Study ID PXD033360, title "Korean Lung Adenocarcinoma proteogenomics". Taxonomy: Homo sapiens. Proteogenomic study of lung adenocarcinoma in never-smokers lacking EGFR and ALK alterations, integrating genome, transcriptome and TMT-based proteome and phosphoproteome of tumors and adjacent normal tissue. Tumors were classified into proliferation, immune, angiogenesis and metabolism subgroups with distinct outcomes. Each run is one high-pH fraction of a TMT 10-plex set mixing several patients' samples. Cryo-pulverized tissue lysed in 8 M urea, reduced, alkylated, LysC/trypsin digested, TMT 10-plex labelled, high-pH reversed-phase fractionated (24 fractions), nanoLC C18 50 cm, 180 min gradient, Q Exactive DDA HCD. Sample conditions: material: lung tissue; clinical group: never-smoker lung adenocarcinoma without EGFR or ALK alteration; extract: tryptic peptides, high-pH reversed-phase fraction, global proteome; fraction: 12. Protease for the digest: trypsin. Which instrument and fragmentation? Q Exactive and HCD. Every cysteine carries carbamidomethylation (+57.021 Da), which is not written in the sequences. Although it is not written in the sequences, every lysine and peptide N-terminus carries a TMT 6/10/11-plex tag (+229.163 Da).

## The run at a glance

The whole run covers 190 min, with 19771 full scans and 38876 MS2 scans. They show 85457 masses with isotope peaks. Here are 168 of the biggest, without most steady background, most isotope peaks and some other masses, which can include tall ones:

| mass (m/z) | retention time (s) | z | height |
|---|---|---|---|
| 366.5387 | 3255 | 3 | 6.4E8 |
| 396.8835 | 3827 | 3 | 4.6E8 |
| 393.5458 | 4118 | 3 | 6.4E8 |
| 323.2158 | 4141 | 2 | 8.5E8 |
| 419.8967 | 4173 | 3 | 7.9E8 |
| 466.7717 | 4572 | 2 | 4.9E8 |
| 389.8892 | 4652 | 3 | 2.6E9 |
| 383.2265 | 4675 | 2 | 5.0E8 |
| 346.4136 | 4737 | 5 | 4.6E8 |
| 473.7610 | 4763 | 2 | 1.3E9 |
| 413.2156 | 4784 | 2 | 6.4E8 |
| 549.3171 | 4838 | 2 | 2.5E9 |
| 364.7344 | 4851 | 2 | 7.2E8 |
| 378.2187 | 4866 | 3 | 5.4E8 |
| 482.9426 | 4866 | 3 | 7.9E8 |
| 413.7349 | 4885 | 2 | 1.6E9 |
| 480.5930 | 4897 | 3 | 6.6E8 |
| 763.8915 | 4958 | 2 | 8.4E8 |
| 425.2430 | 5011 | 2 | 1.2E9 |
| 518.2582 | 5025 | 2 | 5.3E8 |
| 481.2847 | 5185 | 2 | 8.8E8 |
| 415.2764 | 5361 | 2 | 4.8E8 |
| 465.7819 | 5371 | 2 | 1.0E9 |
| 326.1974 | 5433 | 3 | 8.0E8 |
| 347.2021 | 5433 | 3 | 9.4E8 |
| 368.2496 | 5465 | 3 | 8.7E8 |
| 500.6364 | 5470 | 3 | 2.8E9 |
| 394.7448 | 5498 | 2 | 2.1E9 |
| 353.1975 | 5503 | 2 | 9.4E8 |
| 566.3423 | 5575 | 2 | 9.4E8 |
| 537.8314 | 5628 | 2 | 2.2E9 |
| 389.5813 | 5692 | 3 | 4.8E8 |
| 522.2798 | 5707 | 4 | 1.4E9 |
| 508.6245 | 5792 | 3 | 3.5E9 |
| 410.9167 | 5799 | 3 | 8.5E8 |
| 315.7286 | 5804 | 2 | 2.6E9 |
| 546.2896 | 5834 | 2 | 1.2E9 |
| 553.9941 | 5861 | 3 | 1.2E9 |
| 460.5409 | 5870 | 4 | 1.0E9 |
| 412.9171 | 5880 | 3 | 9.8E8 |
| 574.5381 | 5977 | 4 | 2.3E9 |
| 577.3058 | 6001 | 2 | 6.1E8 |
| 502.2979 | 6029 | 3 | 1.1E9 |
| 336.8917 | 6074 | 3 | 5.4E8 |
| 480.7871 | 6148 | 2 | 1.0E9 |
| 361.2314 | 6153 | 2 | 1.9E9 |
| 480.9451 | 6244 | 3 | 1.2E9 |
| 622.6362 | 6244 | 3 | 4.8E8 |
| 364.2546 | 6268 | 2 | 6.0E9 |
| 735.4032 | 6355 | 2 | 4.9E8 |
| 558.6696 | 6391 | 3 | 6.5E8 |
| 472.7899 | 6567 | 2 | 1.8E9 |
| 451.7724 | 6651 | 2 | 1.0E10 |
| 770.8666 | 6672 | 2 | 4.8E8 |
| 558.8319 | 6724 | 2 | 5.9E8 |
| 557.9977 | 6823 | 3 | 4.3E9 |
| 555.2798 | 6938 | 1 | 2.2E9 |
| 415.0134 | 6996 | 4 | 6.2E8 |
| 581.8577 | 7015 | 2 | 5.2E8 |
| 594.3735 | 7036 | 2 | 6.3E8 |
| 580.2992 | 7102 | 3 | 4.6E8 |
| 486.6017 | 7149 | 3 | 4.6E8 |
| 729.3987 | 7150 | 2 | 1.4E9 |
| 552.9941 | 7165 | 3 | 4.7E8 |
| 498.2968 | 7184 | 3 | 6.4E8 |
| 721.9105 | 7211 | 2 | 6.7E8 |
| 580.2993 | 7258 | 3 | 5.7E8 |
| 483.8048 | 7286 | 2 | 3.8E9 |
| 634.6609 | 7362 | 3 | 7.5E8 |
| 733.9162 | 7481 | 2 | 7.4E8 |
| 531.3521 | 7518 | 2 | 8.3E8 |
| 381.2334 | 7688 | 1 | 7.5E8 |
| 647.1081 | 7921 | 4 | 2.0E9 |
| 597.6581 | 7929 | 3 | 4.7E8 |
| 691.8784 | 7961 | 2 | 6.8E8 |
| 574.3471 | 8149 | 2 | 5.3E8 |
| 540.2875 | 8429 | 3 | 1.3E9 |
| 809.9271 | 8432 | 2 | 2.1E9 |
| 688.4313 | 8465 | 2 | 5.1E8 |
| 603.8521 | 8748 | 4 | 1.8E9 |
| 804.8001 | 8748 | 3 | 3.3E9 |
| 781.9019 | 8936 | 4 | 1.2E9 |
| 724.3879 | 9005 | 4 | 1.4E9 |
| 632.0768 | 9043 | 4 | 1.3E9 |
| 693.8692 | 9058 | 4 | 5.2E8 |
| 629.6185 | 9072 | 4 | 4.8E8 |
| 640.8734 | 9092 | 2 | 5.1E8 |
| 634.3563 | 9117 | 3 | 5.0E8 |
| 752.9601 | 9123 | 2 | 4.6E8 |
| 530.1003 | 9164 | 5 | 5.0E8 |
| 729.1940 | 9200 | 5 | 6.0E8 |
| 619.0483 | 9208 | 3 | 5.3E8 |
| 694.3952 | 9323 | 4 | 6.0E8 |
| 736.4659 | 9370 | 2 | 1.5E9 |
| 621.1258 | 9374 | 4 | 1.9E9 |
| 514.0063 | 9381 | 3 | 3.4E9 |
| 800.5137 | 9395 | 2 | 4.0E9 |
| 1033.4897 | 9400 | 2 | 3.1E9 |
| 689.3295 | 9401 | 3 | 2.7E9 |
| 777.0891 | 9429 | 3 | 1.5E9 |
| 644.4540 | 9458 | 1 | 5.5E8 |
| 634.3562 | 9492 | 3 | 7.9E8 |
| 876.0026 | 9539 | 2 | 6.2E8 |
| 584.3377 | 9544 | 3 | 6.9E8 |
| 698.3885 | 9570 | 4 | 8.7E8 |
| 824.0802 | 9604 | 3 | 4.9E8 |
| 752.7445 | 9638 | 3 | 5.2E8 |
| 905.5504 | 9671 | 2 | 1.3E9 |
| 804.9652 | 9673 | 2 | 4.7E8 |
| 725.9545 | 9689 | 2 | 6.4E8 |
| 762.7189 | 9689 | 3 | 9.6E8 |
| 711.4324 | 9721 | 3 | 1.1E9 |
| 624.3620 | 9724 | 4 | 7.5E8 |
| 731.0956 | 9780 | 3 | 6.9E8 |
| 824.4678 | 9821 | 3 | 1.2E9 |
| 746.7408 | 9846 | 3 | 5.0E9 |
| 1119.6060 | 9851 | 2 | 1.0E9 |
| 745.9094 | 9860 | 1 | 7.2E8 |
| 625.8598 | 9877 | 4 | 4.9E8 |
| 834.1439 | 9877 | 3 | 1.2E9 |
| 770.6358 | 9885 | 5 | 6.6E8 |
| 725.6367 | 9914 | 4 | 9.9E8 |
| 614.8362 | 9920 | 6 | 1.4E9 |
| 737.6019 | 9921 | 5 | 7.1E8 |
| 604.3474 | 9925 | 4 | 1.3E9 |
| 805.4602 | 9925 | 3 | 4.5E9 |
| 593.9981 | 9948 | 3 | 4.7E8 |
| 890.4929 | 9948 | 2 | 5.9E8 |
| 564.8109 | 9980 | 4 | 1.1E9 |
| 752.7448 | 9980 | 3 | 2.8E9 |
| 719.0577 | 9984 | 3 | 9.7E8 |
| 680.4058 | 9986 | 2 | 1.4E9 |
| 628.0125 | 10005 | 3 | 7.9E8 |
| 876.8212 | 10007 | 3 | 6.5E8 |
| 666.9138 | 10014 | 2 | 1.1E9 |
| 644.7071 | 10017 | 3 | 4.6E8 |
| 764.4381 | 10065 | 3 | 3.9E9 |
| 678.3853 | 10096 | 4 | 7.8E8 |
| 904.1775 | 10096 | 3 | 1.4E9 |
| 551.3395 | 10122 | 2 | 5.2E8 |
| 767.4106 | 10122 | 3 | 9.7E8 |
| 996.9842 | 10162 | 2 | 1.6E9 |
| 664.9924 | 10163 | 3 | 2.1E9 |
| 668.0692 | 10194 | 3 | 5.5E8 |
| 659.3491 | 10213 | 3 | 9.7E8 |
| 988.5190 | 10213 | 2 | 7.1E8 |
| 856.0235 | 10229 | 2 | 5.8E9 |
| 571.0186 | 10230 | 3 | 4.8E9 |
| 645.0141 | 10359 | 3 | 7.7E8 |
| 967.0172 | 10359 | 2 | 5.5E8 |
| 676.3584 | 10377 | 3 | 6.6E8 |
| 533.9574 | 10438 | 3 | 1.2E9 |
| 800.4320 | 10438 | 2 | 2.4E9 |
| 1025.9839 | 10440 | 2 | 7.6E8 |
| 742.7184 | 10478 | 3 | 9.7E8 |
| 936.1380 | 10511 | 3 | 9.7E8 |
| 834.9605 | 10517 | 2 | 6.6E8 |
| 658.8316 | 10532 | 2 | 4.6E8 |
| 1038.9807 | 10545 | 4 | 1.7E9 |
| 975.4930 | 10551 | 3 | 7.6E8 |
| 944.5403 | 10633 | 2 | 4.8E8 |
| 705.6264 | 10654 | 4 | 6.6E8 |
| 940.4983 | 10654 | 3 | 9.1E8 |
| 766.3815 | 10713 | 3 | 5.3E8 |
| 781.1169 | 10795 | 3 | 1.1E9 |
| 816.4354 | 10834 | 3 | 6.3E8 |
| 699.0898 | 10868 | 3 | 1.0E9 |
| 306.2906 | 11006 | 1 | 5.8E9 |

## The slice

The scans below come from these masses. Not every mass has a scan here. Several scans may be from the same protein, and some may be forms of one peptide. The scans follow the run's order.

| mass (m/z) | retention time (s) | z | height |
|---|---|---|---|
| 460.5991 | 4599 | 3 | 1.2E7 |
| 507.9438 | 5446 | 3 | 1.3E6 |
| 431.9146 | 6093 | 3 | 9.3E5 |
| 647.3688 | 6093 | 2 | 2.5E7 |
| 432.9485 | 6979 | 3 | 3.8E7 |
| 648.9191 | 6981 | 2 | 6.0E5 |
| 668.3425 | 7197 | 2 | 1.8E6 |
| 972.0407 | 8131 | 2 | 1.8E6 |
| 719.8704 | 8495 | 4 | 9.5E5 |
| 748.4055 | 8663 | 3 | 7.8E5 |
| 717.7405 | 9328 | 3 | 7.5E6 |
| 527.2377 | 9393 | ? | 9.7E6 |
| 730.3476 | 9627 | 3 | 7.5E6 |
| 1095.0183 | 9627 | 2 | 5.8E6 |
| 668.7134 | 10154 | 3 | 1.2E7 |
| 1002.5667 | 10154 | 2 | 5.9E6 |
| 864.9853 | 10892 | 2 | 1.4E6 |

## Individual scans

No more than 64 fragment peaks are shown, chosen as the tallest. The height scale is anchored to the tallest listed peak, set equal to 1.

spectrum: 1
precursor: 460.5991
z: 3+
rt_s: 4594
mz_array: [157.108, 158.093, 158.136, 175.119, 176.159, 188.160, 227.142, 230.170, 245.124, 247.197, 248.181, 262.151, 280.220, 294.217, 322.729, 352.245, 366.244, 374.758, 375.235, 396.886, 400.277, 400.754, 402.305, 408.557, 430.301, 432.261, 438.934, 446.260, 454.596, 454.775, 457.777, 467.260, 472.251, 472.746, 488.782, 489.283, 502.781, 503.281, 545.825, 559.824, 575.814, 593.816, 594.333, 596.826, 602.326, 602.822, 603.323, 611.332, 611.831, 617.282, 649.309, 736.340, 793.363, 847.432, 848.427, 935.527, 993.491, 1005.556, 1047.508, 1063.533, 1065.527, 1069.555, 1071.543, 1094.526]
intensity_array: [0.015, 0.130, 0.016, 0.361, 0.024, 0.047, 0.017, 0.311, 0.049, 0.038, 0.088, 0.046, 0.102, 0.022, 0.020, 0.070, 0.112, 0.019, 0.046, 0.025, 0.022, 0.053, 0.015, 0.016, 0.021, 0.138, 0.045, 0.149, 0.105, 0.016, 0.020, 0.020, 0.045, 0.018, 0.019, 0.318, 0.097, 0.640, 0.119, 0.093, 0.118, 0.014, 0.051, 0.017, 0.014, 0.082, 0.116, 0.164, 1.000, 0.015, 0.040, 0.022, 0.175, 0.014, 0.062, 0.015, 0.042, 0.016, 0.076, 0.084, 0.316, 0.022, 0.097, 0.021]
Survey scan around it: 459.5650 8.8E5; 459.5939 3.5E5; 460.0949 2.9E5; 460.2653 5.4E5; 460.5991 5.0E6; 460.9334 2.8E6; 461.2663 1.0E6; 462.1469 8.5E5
Potential peptides:
- KGSCNLSR (prob. 99%)
From: Glutamine--fructose-6-phosphate aminotransferase [isomerizing] 1 (GFPT1, Q06210)
Interpreted peaks: 503.28 b5(2+), 175.12 y1, 489.28 y4, 230.17 intact tag, 793.36 y7, 446.26 b4(2+), 158.09 y1-NH3, 366.24 b3(2+), 454.60 p-H2O(3+), 559.82 b6(2+), 594.33 b7-H2O(2+), 245.12 y2-NH3, 375.24 y3, 262.15 y2, 472.25 y4-NH3, 649.31 y5, 736.34 y6, 294.22 b1(2+), 322.73 b2(2+), 1005.56 b5, 157.11 y1-H2O

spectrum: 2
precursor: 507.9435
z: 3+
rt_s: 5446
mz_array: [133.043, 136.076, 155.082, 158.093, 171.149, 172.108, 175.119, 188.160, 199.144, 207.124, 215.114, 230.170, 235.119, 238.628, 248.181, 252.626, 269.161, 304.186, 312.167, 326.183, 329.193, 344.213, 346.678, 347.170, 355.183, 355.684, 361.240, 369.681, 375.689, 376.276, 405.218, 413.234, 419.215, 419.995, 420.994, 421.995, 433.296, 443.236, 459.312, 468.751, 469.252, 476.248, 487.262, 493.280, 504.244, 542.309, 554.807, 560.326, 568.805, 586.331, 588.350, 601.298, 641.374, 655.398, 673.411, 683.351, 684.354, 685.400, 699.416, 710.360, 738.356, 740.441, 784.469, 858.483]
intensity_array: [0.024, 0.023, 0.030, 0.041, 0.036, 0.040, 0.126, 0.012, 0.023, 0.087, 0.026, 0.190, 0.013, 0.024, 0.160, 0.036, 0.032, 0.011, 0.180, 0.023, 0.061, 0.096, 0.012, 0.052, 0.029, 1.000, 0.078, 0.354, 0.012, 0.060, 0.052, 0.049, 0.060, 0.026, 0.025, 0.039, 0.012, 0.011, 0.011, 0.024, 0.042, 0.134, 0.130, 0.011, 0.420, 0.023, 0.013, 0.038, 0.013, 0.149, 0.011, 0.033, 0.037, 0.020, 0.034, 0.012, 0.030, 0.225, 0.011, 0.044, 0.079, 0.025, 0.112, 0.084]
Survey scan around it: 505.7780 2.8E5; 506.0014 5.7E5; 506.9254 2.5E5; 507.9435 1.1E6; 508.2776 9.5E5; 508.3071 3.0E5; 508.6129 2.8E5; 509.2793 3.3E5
Potential peptides:
- NCPHVVVGTPGR (prob. 99%)
From: ATP-dependent RNA helicase DDX39A (DDX39A, O00148)
Interpreted peaks: 504.24 b2, 369.68 b4(2+), 685.40 y7, 230.17 intact tag, 312.17 y3-NH3, 586.33 y6, 476.25 a2, 487.26 y5, 175.12 y1, 784.47 y8, 344.21 b1, 207.12 int. PH-CO, 738.36 b4, 329.19 y3, 419.22 b5(2+), 710.36 a4, 469.25 y5-H2O, 158.09 y1-NH3, 171.15 int. VV-CO, 601.30 b3, 155.08 int. PG, 215.11 y2-NH3, 133.04 C(cam) immonium, 468.75 b6(2+), 199.14 int. VV, 235.12 int. PH

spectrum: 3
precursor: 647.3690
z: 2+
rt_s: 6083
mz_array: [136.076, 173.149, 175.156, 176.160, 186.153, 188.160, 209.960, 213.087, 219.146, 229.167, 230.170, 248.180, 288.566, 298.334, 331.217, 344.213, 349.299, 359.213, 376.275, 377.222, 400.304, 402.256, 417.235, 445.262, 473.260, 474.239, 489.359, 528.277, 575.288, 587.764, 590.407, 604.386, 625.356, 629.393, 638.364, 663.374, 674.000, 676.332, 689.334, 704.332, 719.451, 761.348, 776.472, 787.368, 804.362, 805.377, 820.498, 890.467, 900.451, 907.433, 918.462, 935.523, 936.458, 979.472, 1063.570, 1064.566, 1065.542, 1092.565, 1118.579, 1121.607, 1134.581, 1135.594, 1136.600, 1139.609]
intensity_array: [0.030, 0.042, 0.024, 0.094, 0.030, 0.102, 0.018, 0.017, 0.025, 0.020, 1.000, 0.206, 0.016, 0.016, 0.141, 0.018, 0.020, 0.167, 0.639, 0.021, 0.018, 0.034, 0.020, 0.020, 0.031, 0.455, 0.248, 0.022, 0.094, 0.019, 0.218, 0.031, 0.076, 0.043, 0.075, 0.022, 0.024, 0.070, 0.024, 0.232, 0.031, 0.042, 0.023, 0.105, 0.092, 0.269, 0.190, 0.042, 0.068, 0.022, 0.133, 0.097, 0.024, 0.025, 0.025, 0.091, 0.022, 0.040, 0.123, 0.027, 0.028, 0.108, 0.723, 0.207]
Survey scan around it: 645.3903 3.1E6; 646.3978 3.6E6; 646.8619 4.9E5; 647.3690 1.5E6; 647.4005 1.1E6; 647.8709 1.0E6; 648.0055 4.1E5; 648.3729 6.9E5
Potential peptides:
- EDTETIK (prob. 95%)
From: Glutamine--fructose-6-phosphate aminotransferase [isomerizing] 1 (GFPT1, Q06210) (or a close relative)
Interpreted peaks: 230.17 intact tag, 376.28 y1, 474.24 b2, 805.38 b5, 489.36 y2, 704.33 b4, 590.41 y3, 820.50 y5, 359.21 b1, 331.22 a1, 918.46 b6, 787.37 b5-H2O, 935.52 y6, 575.29 b3, 638.36 p-H2O(2+), 676.33 a4, 900.45 b6-H2O, 890.47 a6, 719.45 y4

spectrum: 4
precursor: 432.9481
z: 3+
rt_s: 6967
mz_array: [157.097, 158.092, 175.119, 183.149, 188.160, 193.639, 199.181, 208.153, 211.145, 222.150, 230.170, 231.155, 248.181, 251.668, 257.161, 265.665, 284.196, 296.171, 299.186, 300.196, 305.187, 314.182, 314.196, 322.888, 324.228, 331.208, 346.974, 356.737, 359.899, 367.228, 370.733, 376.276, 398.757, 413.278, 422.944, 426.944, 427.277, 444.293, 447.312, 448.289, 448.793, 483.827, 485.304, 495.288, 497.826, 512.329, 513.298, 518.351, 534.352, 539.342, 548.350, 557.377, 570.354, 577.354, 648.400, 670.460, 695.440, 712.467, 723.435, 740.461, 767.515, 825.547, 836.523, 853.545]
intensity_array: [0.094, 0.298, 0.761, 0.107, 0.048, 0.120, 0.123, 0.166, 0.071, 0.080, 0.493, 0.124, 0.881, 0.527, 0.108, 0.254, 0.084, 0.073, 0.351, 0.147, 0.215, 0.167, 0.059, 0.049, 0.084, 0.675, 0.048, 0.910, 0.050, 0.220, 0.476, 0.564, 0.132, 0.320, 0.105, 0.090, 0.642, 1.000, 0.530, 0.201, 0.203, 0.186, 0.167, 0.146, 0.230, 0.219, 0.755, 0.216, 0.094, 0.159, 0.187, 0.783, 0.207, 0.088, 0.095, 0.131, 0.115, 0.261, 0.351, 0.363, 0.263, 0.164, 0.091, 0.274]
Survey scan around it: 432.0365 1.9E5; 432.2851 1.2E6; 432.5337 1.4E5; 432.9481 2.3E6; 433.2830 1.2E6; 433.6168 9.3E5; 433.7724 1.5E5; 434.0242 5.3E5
Potential peptides:
- RGSPLLIGVR (prob. 99%)
From: Glutamine--fructose-6-phosphate aminotransferase [isomerizing] 1 (GFPT1, Q06210) (or a close relative)
Interpreted peaks: 444.29 y4, 557.38 y5, 175.12 y1, 513.30 b3-NH3, 331.21 y3, 427.28 b6(2+), 230.17 intact tag, 370.73 b5(2+), 740.46 b5, 723.44 b5-NH3, 158.09 y1-NH3, 853.55 b6, 767.52 y7, 712.47 a5, 265.67 b3(2+), 512.33 b8(2+), 305.19 b4-H2O(2+), 314.18 y3-NH3, 825.55 a6, 670.46 y6, 193.64 b1(2+), 257.16 y2-NH3, 183.15 int. PL-CO, 157.10 int. GV, 836.52 b6-NH3, 426.94 p-H2O(3+), 284.20 int. LIG, 324.23 int. PLL, 222.15 b2(2+), 211.15 int. PL, 314.20 b4(2+)

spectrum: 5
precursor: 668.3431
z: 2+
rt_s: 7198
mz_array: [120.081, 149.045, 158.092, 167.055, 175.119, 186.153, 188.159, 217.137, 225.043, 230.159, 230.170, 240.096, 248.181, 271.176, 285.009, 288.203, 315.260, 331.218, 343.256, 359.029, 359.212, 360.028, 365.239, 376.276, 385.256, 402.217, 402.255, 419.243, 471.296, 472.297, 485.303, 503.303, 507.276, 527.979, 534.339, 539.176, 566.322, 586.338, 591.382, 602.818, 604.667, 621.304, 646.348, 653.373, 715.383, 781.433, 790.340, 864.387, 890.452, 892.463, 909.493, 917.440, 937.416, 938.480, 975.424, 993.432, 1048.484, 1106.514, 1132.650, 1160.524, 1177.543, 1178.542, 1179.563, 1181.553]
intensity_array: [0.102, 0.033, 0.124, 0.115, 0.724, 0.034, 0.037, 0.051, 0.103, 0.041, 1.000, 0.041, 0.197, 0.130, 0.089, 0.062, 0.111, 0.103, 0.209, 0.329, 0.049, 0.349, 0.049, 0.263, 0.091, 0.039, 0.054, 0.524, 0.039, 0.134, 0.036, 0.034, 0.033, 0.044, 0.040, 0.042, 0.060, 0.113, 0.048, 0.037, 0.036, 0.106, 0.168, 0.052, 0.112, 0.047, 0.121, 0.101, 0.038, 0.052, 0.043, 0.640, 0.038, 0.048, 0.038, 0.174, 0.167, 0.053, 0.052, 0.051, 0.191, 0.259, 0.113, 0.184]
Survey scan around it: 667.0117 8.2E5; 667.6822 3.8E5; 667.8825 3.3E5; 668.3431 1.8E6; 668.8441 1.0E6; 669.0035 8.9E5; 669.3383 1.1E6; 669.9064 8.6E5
Potential peptides:
- IENESDMIR (prob. 99%)
From: Syntaxin-binding protein 3 (STXBP3, O00186)
Interpreted peaks: 230.17 intact tag, 175.12 y1, 917.44 b6, 419.24 y3, 343.26 b1, 993.43 y8, 1048.48 b7, 472.30 b2, 271.18 y2-NH3, 158.09 y1-NH3, 586.34 b3, 715.38 b4, 315.26 a1, 621.30 y5, 864.39 y7, 288.20 y2, 402.22 y3-NH3, 975.42 y8-H2O

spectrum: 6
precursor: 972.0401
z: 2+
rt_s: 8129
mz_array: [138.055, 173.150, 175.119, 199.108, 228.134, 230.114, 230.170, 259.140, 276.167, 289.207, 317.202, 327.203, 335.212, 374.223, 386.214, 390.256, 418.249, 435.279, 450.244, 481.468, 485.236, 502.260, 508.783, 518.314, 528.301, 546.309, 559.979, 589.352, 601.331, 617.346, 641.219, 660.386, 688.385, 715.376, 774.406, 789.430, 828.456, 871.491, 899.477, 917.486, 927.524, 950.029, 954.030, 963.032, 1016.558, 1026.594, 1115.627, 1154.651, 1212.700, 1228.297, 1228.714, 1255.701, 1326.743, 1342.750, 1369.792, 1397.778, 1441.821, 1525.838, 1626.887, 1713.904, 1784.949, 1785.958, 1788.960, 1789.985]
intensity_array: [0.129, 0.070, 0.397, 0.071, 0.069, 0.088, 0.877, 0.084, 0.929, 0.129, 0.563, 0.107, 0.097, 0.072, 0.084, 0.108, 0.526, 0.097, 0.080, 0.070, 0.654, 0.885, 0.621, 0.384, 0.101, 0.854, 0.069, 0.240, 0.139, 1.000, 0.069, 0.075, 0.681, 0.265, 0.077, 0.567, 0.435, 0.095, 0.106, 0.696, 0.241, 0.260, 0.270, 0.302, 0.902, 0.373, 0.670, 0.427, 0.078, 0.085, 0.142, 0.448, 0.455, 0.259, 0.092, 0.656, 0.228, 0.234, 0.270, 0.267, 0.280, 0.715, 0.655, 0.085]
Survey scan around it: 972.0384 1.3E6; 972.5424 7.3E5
Potential peptides:
- STQAATQVVLNVPETR (prob. 99%)
From: Mitochondrial-processing peptidase subunit beta (PMPCB, O75439)
Interpreted peaks: 617.35 b4, 276.17 y2, 1016.56 b8, 502.26 y4, 230.17 intact tag, 546.31 b3, 917.49 b7, 688.39 b5, 1115.63 b9, 1397.78 y13, 485.24 y4-NH3, 789.43 b6, 317.20 b1, 418.25 b2, 1326.74 y12, 1255.70 y11, 828.46 y7, 1154.65 y10, 175.12 y1, 518.31 a3, 1026.59 y9, 963.03 p-H2O(2+), 1626.89 y15, 715.38 y6, 1342.75 b11, 927.52 y8, 589.35 a4, 1525.84 y14, 1441.82 b12, 1228.71 b10, 601.33 y5, 289.21 a1, 390.26 a2, 327.20 int. QVV, 899.48 b7-H2O, 528.30 b3-H2O, 230.11 int. TQ, 259.14 y2-NH3, 660.39 a5, 228.13 int. QV

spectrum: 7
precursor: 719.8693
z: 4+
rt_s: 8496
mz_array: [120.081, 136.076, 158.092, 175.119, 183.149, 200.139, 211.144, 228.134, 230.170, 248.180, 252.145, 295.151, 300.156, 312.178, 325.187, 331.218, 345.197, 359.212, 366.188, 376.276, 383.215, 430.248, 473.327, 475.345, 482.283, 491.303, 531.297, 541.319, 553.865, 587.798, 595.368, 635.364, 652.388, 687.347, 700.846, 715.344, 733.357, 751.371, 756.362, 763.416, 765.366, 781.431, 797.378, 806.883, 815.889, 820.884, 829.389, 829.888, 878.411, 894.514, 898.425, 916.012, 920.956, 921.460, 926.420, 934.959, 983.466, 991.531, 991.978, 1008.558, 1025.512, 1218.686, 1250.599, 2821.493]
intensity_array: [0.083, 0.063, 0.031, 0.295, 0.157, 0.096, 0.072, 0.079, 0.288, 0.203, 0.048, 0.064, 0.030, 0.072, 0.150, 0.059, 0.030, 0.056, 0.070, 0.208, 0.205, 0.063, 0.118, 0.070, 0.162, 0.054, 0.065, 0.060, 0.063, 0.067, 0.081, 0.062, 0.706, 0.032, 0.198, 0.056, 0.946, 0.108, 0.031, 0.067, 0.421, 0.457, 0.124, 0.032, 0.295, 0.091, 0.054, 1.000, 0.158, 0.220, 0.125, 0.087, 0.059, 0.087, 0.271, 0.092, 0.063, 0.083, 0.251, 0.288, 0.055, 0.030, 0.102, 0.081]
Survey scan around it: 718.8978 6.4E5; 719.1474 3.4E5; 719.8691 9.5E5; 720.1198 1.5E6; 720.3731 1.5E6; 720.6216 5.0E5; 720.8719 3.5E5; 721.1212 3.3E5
Potential peptides:
- EATSDPSRTPEEEPLNLEGLVAHR (prob. 99%)
From: Tensin-1 (TNS1, Q9HBL0)
Interpreted peaks: 829.89 b13(2+), 733.36 b5, 652.39 y6, 781.43 y7, 765.37 b12(2+), 175.12 y1, 1008.56 y9, 230.17 intact tag, 991.98 b16(2+), 894.51 y8, 383.22 y3, 700.85 b11(2+), 482.28 y4, 878.41 b14(2+), 183.15 int. PL-CO, 325.19 int. PLN, 200.14 int. LN-CO, 934.96 b15(2+), 820.88 b13-H2O(2+), 991.53 y9-NH3, 595.37 y5, 228.13 int. LN, 211.14 int. PL, 312.18 y2, 366.19 y3-NH3, 763.42 y7-H2O, 587.80 b9(2+), 531.30 b3, 295.15 y2-NH3, 983.47 b16-NH3(2+), 430.25 b2, 635.36 y6-NH3, 331.22 a1, 715.34 b5-H2O, 359.21 b1, 158.09 y1-NH3, 756.36 b12-H2O(2+), 300.16 int. LEG, 1218.69 y11

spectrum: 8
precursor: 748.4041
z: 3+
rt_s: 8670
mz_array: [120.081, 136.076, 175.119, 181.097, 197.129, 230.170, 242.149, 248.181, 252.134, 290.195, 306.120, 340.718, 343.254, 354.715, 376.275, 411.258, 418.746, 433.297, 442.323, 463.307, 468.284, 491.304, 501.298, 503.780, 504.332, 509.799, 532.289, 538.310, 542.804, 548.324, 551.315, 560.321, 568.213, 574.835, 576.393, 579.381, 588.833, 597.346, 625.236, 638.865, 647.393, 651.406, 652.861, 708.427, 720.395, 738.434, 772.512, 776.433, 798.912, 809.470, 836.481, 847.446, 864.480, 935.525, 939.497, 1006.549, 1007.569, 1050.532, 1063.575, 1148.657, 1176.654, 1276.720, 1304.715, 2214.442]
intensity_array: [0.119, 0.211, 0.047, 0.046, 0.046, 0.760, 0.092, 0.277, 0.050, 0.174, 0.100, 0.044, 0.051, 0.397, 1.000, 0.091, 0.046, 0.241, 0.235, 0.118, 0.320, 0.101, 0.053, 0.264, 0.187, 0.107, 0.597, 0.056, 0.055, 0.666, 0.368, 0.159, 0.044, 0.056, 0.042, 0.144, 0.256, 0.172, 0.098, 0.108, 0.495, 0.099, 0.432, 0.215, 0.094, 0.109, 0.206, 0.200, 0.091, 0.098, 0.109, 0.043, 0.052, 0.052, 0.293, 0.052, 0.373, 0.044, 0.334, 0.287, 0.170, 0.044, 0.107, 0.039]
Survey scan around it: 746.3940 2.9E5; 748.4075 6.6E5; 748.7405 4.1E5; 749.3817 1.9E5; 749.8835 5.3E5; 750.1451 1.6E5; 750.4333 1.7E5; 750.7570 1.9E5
Potential peptides:
- RDYSIAAGLQYEVGDK (prob. 99%)
From: OTU domain-containing protein 4 (OTUD4, Q01804)
Interpreted peaks: 376.28 y1, 230.17 intact tag, 548.32 y3, 532.29 b8(2+), 647.39 y4, 652.86 b10(2+), 1063.58 b8, 939.50 y6, 1148.66 a9, 503.78 b7(2+), 588.83 b9(2+), 136.08 Y immonium, 776.43 y5, 1176.65 b9, 836.48 a5, 1304.72 b10, 491.30 y2, 242.15 b2-H2O(2+), 798.91 b12(2+), 501.30 b2, 864.48 b5, 1006.55 b7, 1276.72 a10, 1050.53 y7-NH3, 847.45 b5-NH3

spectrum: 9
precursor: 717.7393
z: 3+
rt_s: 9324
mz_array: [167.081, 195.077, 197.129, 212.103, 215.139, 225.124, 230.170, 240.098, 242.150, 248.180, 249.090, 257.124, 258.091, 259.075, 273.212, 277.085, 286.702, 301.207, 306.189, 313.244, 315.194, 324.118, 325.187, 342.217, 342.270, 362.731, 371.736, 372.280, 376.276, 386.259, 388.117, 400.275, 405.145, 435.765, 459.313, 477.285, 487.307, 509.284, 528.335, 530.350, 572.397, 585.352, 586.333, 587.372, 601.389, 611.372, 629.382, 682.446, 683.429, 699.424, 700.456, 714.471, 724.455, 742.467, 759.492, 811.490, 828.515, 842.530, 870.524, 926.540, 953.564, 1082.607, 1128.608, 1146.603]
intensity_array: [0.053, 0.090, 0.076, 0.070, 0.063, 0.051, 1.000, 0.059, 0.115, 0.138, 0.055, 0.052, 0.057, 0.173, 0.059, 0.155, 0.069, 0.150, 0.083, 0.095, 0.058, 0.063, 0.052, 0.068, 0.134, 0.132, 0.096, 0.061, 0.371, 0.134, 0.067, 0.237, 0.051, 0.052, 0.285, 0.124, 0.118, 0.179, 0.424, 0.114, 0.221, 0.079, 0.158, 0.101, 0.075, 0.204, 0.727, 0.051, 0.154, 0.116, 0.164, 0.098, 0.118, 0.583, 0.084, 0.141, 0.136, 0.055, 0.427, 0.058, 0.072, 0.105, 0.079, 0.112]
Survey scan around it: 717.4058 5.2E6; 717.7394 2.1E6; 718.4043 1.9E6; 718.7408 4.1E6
Potential peptides:
- AVQTLQM[Oxidation]ELQQIM[Oxidation]K (prob. 90%)
From: Glutamine--fructose-6-phosphate aminotransferase [isomerizing] 1 (GFPT1, Q06210)
Interpreted peaks: 230.17 intact tag, 629.38 b4, 742.47 b5, 870.52 b6, 528.34 b3, 376.28 y1, 459.31 y2-CH4SO, 400.28 b2, 572.40 y3-CH4SO, 611.37 b4-H2O, 700.46 y4-CH4SO, 301.21 b1, 828.52 y5-CH4SO, 724.46 b5-H2O, 1146.60 b8, 1082.61 b8-CH4SO, 714.47 a5, 601.39 a4, 953.56 b7-CH4SO, 372.28 a2, 273.21 a1, 842.53 a6, 405.15 int. QM[Oxidation]E

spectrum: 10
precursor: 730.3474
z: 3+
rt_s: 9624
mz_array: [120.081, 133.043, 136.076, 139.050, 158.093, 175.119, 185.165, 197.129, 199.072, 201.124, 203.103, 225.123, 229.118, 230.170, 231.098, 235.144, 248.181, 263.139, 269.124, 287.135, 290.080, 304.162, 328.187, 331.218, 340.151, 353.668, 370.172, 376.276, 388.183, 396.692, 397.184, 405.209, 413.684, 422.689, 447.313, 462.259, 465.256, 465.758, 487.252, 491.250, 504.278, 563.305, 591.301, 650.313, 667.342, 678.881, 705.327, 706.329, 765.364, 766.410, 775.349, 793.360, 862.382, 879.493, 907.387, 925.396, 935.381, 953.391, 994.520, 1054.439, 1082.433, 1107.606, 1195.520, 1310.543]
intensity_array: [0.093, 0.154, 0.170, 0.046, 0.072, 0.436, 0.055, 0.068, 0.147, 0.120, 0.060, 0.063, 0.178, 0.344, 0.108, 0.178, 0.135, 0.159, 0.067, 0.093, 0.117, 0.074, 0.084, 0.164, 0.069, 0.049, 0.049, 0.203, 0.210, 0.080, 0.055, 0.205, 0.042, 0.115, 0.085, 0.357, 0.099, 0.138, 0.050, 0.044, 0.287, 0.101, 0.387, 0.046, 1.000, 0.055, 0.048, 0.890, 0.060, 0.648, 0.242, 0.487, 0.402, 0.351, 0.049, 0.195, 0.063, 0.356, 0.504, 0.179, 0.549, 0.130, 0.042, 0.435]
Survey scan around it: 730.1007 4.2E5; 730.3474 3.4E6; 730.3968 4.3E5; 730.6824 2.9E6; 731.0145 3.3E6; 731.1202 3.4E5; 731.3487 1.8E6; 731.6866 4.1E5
Potential peptides:
- TMEDSCELDLVYVTER (prob. 99%)
From: Tensin-1 (TNS1, Q9HBL0)
Interpreted peaks: 667.34 y5, 706.33 b4, 766.41 y6, 1082.43 b7, 994.52 y8, 793.36 b5, 175.12 y1, 1310.54 b9, 591.30 b3, 462.26 b2, 953.39 b6, 879.49 y7, 230.17 intact tag, 504.28 y4, 775.35 b5-H2O, 388.18 y3-NH3, 405.21 y3, 925.40 a6, 1054.44 a7, 235.14 int. VY-CO, 229.12 int. LD, 136.08 Y immonium, 331.22 b1, 263.14 int. VY, 133.04 C(cam) immonium, 1107.61 y9, 201.12 int. VT, 290.08 int. CE, 231.10 int. TE, 563.31 a3, 287.14 y2-NH3, 328.19 int. DLV, 304.16 y2, 158.09 y1-NH3, 935.38 b6-H2O, 765.36 a5, 203.10 int. TE-CO, 487.25 y4-NH3, 650.31 y5-NH3, 491.25 int. DLVY, 1195.52 b8

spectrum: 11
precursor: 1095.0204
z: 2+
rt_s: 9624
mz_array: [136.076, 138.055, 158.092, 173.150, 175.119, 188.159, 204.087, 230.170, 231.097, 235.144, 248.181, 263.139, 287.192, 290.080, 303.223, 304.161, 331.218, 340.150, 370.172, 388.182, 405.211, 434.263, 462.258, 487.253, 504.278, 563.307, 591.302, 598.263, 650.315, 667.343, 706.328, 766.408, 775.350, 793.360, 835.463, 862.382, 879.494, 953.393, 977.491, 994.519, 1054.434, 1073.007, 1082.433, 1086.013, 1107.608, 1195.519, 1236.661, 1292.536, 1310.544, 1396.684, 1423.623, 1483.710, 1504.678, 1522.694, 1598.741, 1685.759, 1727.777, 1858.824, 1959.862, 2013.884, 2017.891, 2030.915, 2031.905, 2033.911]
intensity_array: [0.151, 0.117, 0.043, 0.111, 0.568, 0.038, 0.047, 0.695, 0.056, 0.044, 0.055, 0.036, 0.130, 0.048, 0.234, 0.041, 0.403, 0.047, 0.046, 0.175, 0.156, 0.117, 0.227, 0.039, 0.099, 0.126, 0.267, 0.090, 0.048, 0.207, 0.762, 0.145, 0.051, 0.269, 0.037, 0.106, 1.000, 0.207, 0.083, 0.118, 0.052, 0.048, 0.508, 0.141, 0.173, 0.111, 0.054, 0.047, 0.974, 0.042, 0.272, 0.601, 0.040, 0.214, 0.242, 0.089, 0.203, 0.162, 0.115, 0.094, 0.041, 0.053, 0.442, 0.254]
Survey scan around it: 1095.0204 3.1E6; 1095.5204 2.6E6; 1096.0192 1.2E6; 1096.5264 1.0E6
The same neutral mass as scan 10, at another charge and at about the same time. Recurring here: scan 10's y2, y3, y4, y5, y6, y7, y8 and y9.
Potential peptides:
- TMEDSCELDLVYVTER (prob. 99%)
From: Tensin-1 (TNS1, Q9HBL0)
Interpreted peaks: 879.49 y7, 1310.54 b9, 706.33 b4, 230.17 intact tag, 1483.71 y12, 175.12 y1, 1082.43 b7, 331.22 b1, 1423.62 b10, 793.36 b5, 591.30 b3, 1598.74 y13, 303.22 a1, 462.26 b2, 1522.69 b11, 953.39 b6, 667.34 y5, 1727.78 y14, 388.18 y3-NH3, 1107.61 y9, 1858.82 y15, 405.21 y3, 136.08 Y immonium, 766.41 y6, 1086.01 p-H2O(2+), 563.31 a3, 994.52 y8, 434.26 a2, 1195.52 b8, 504.28 y4, 1685.76 b12, 977.49 y8-NH3, 231.10 int. TE, 1054.43 a7, 775.35 b5-H2O, 290.08 int. CE, 650.32 y5-NH3, 1292.54 b9-H2O, 235.14 int. VY-CO, 158.09 y1-NH3, 1396.68 y11, 304.16 y2, 1504.68 b11-H2O, 487.25 y4-NH3, 263.14 int. VY

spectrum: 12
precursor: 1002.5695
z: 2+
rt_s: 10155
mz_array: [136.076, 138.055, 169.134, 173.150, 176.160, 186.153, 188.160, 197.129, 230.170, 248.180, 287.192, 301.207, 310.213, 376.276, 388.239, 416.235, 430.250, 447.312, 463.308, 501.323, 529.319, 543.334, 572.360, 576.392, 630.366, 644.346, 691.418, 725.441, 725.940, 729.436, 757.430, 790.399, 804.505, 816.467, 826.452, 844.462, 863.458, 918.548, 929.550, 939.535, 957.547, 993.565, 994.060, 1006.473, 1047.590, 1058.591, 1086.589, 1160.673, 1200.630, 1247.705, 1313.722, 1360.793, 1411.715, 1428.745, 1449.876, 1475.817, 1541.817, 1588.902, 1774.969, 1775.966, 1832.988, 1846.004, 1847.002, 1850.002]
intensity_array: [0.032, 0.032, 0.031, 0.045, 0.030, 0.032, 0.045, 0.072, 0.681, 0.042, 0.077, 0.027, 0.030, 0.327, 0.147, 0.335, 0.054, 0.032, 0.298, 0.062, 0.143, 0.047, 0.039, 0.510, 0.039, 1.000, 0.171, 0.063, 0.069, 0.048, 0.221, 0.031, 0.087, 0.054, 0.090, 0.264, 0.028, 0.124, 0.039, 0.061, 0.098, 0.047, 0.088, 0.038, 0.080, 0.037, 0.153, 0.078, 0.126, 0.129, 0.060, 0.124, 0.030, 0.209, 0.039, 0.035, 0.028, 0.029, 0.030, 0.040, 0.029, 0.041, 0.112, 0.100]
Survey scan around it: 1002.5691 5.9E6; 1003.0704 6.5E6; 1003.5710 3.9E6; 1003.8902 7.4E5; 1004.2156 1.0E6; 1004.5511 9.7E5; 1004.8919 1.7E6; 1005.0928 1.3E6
Potential peptides:
- GELDLSLENLDLSK (prob. 99%)
From: OTU domain-containing protein 4 (OTUD4, Q01804)
Interpreted peaks: 644.35 b4, 230.17 intact tag, 576.39 y3, 416.24 b2, 376.28 y1, 463.31 y2, 844.46 b6, 757.43 b5, 1428.75 b11, 691.42 y4, 1086.59 b8, 388.24 a2, 529.32 b3, 1247.71 y9, 1200.63 b9, 1360.79 y10, 918.55 y6, 957.55 b7, 826.45 b6-H2O, 994.06 p-NH3(2+), 804.51 y5, 1047.59 y7, 1160.67 y8, 287.19 b1, 501.32 a3, 939.54 b7-H2O, 1313.72 b10, 816.47 a6, 729.44 a5, 993.57 p-H2O(2+), 929.55 a7, 1058.59 a8, 1475.82 y11, 1411.72 b11-NH3, 1588.90 y12, 1541.82 b12

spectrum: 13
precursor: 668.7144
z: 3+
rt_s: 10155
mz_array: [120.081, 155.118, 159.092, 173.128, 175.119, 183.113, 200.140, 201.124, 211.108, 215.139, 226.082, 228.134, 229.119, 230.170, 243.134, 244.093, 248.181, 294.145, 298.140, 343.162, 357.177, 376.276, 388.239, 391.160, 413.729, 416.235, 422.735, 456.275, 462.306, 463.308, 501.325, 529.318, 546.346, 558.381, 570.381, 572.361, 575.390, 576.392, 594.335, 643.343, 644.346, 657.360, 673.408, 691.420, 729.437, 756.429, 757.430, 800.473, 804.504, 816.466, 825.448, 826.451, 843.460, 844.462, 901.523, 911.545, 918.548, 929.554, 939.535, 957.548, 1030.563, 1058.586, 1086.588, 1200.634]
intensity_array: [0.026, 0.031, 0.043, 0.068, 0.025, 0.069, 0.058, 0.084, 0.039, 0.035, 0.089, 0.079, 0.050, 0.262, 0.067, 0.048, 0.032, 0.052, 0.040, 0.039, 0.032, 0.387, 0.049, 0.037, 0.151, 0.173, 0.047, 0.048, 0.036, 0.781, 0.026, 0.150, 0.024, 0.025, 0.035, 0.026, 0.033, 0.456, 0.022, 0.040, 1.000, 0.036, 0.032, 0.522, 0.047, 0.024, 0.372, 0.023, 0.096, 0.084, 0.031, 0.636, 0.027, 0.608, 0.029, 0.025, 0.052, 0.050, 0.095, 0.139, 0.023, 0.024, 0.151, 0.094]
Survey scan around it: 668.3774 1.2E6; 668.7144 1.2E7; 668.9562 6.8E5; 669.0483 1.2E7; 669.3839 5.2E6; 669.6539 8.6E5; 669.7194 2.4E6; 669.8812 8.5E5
The same neutral mass as scan 12, at another charge and at about the same time. Shared peaks include that scan's b8, b9, y1, y2, y3, y4, y5 and y6.
Potential peptides:
- GELDLSLENLDLSK (prob. 99%)
From: OTU domain-containing protein 4 (OTUD4, Q01804)
Interpreted peaks: 644.35 b4, 463.31 y2, 826.45 b6-H2O, 844.46 b6, 691.42 y4, 576.39 y3, 376.28 y1, 757.43 b5, 230.17 intact tag, 416.24 b2, 1086.59 b8, 529.32 b3, 957.55 b7, 804.50 y5, 939.54 b7-H2O, 1200.63 b9, 226.08 int. EN-H2O, 201.12 int. LS, 816.47 a6, 228.13 int. NL, 183.11 int. LS-H2O, 173.13 int. LS-CO, 243.13 int. EL, 200.14 int. NL-CO, 918.55 y6, 929.55 a7, 229.12 int. LD, 388.24 a2, 244.09 int. EN, 729.44 a5, 343.16 int. NLD, 215.14 int. EL-CO, 673.41 y4-H2O, 357.18 int. LEN, 901.52 y6-NH3, 501.33 a3, 558.38 y3-H2O, 1030.56 y7-NH3

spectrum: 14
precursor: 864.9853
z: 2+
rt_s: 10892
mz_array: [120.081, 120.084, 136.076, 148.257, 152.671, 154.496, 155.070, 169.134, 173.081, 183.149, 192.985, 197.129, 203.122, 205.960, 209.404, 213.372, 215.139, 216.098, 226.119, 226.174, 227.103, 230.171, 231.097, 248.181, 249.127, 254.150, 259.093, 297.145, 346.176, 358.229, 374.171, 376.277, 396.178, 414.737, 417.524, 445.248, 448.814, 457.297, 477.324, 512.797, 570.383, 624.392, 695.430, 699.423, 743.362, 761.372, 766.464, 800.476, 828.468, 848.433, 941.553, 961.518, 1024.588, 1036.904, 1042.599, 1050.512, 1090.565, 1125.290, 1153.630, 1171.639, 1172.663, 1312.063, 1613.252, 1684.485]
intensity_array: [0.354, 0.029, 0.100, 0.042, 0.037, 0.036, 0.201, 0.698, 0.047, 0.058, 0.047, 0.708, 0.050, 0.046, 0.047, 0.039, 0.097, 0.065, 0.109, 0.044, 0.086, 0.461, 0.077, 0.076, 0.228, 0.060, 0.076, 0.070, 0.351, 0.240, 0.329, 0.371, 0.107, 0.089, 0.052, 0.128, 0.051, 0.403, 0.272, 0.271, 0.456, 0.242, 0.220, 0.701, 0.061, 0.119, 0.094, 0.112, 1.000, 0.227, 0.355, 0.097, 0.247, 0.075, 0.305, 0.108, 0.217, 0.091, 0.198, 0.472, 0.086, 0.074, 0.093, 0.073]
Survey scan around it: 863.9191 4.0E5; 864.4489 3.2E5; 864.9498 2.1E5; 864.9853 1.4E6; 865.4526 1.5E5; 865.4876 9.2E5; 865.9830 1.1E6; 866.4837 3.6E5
Potential peptides:
- QVLEELTELPVMV (prob. 99%)
From: Glutamine--fructose-6-phosphate aminotransferase [isomerizing] 1 (GFPT1, Q06210) (or a close relative)
Interpreted peaks: 828.47 b5, 699.42 b4, 1171.64 b8, 230.17 intact tag, 570.38 b3, 457.30 b2, 941.55 b6, 1042.60 b7, 1024.59 b7-H2O, 358.23 b1, 249.13 y2, 1153.63 b8-H2O, 445.25 y4, 800.48 a5

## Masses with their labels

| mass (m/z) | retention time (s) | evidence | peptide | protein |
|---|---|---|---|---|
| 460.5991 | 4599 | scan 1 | KGSCNLSR | GFPT1 |
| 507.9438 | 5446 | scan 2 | NCPHVVVGTPGR | DDX39A |
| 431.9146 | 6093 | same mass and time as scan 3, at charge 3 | EDTETIK | GFPT1 (or a close relative) |
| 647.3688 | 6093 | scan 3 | EDTETIK | GFPT1 (or a close relative) |
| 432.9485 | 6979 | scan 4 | RGSPLLIGVR | GFPT1 (or a close relative) |
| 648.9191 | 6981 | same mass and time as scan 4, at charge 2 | RGSPLLIGVR | GFPT1 (or a close relative) |
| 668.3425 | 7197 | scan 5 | IENESDMIR | STXBP3 |
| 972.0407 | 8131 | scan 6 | STQAATQVVLNVPETR | PMPCB |
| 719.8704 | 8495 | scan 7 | EATSDPSRTPEEEPLNLEGLVAHR | TNS1 |
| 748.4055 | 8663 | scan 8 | RDYSIAAGLQYEVGDK | OTUD4 |
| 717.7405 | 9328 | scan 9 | AVQTLQM[Oxidation]ELQQIM[Oxidation]K | GFPT1 |
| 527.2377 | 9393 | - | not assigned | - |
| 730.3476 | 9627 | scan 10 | TMEDSCELDLVYVTER | TNS1 |
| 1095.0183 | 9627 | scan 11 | TMEDSCELDLVYVTER | TNS1 |
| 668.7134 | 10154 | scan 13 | GELDLSLENLDLSK | OTUD4 |
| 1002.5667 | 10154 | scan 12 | GELDLSLENLDLSK | OTUD4 |
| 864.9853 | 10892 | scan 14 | QVLEELTELPVMV | GFPT1 (or a close relative) |

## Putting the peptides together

- Scans 1, 3, 4, 9 and 14: 5 peptides of Glutamine--fructose-6-phosphate aminotransferase [isomerizing] 1 (GFPT1, Q06210). These scans cover residues 203-212, 251-258, 323-336, 404-416 and 641-647 of its 699 residues. 3 of the peptides could also come from a close relative.
- Scans 7, 10 and 11: 2 peptides of Tensin-1 (TNS1, Q9HBL0). These scans cover residues 131-146 and 977-1000 of its 1839 residues.
- Scans 8, 12 and 13: 2 peptides of OTU domain-containing protein 4 (OTUD4, Q01804). These scans cover residues 274-289 and 888-901 of its 1114 residues.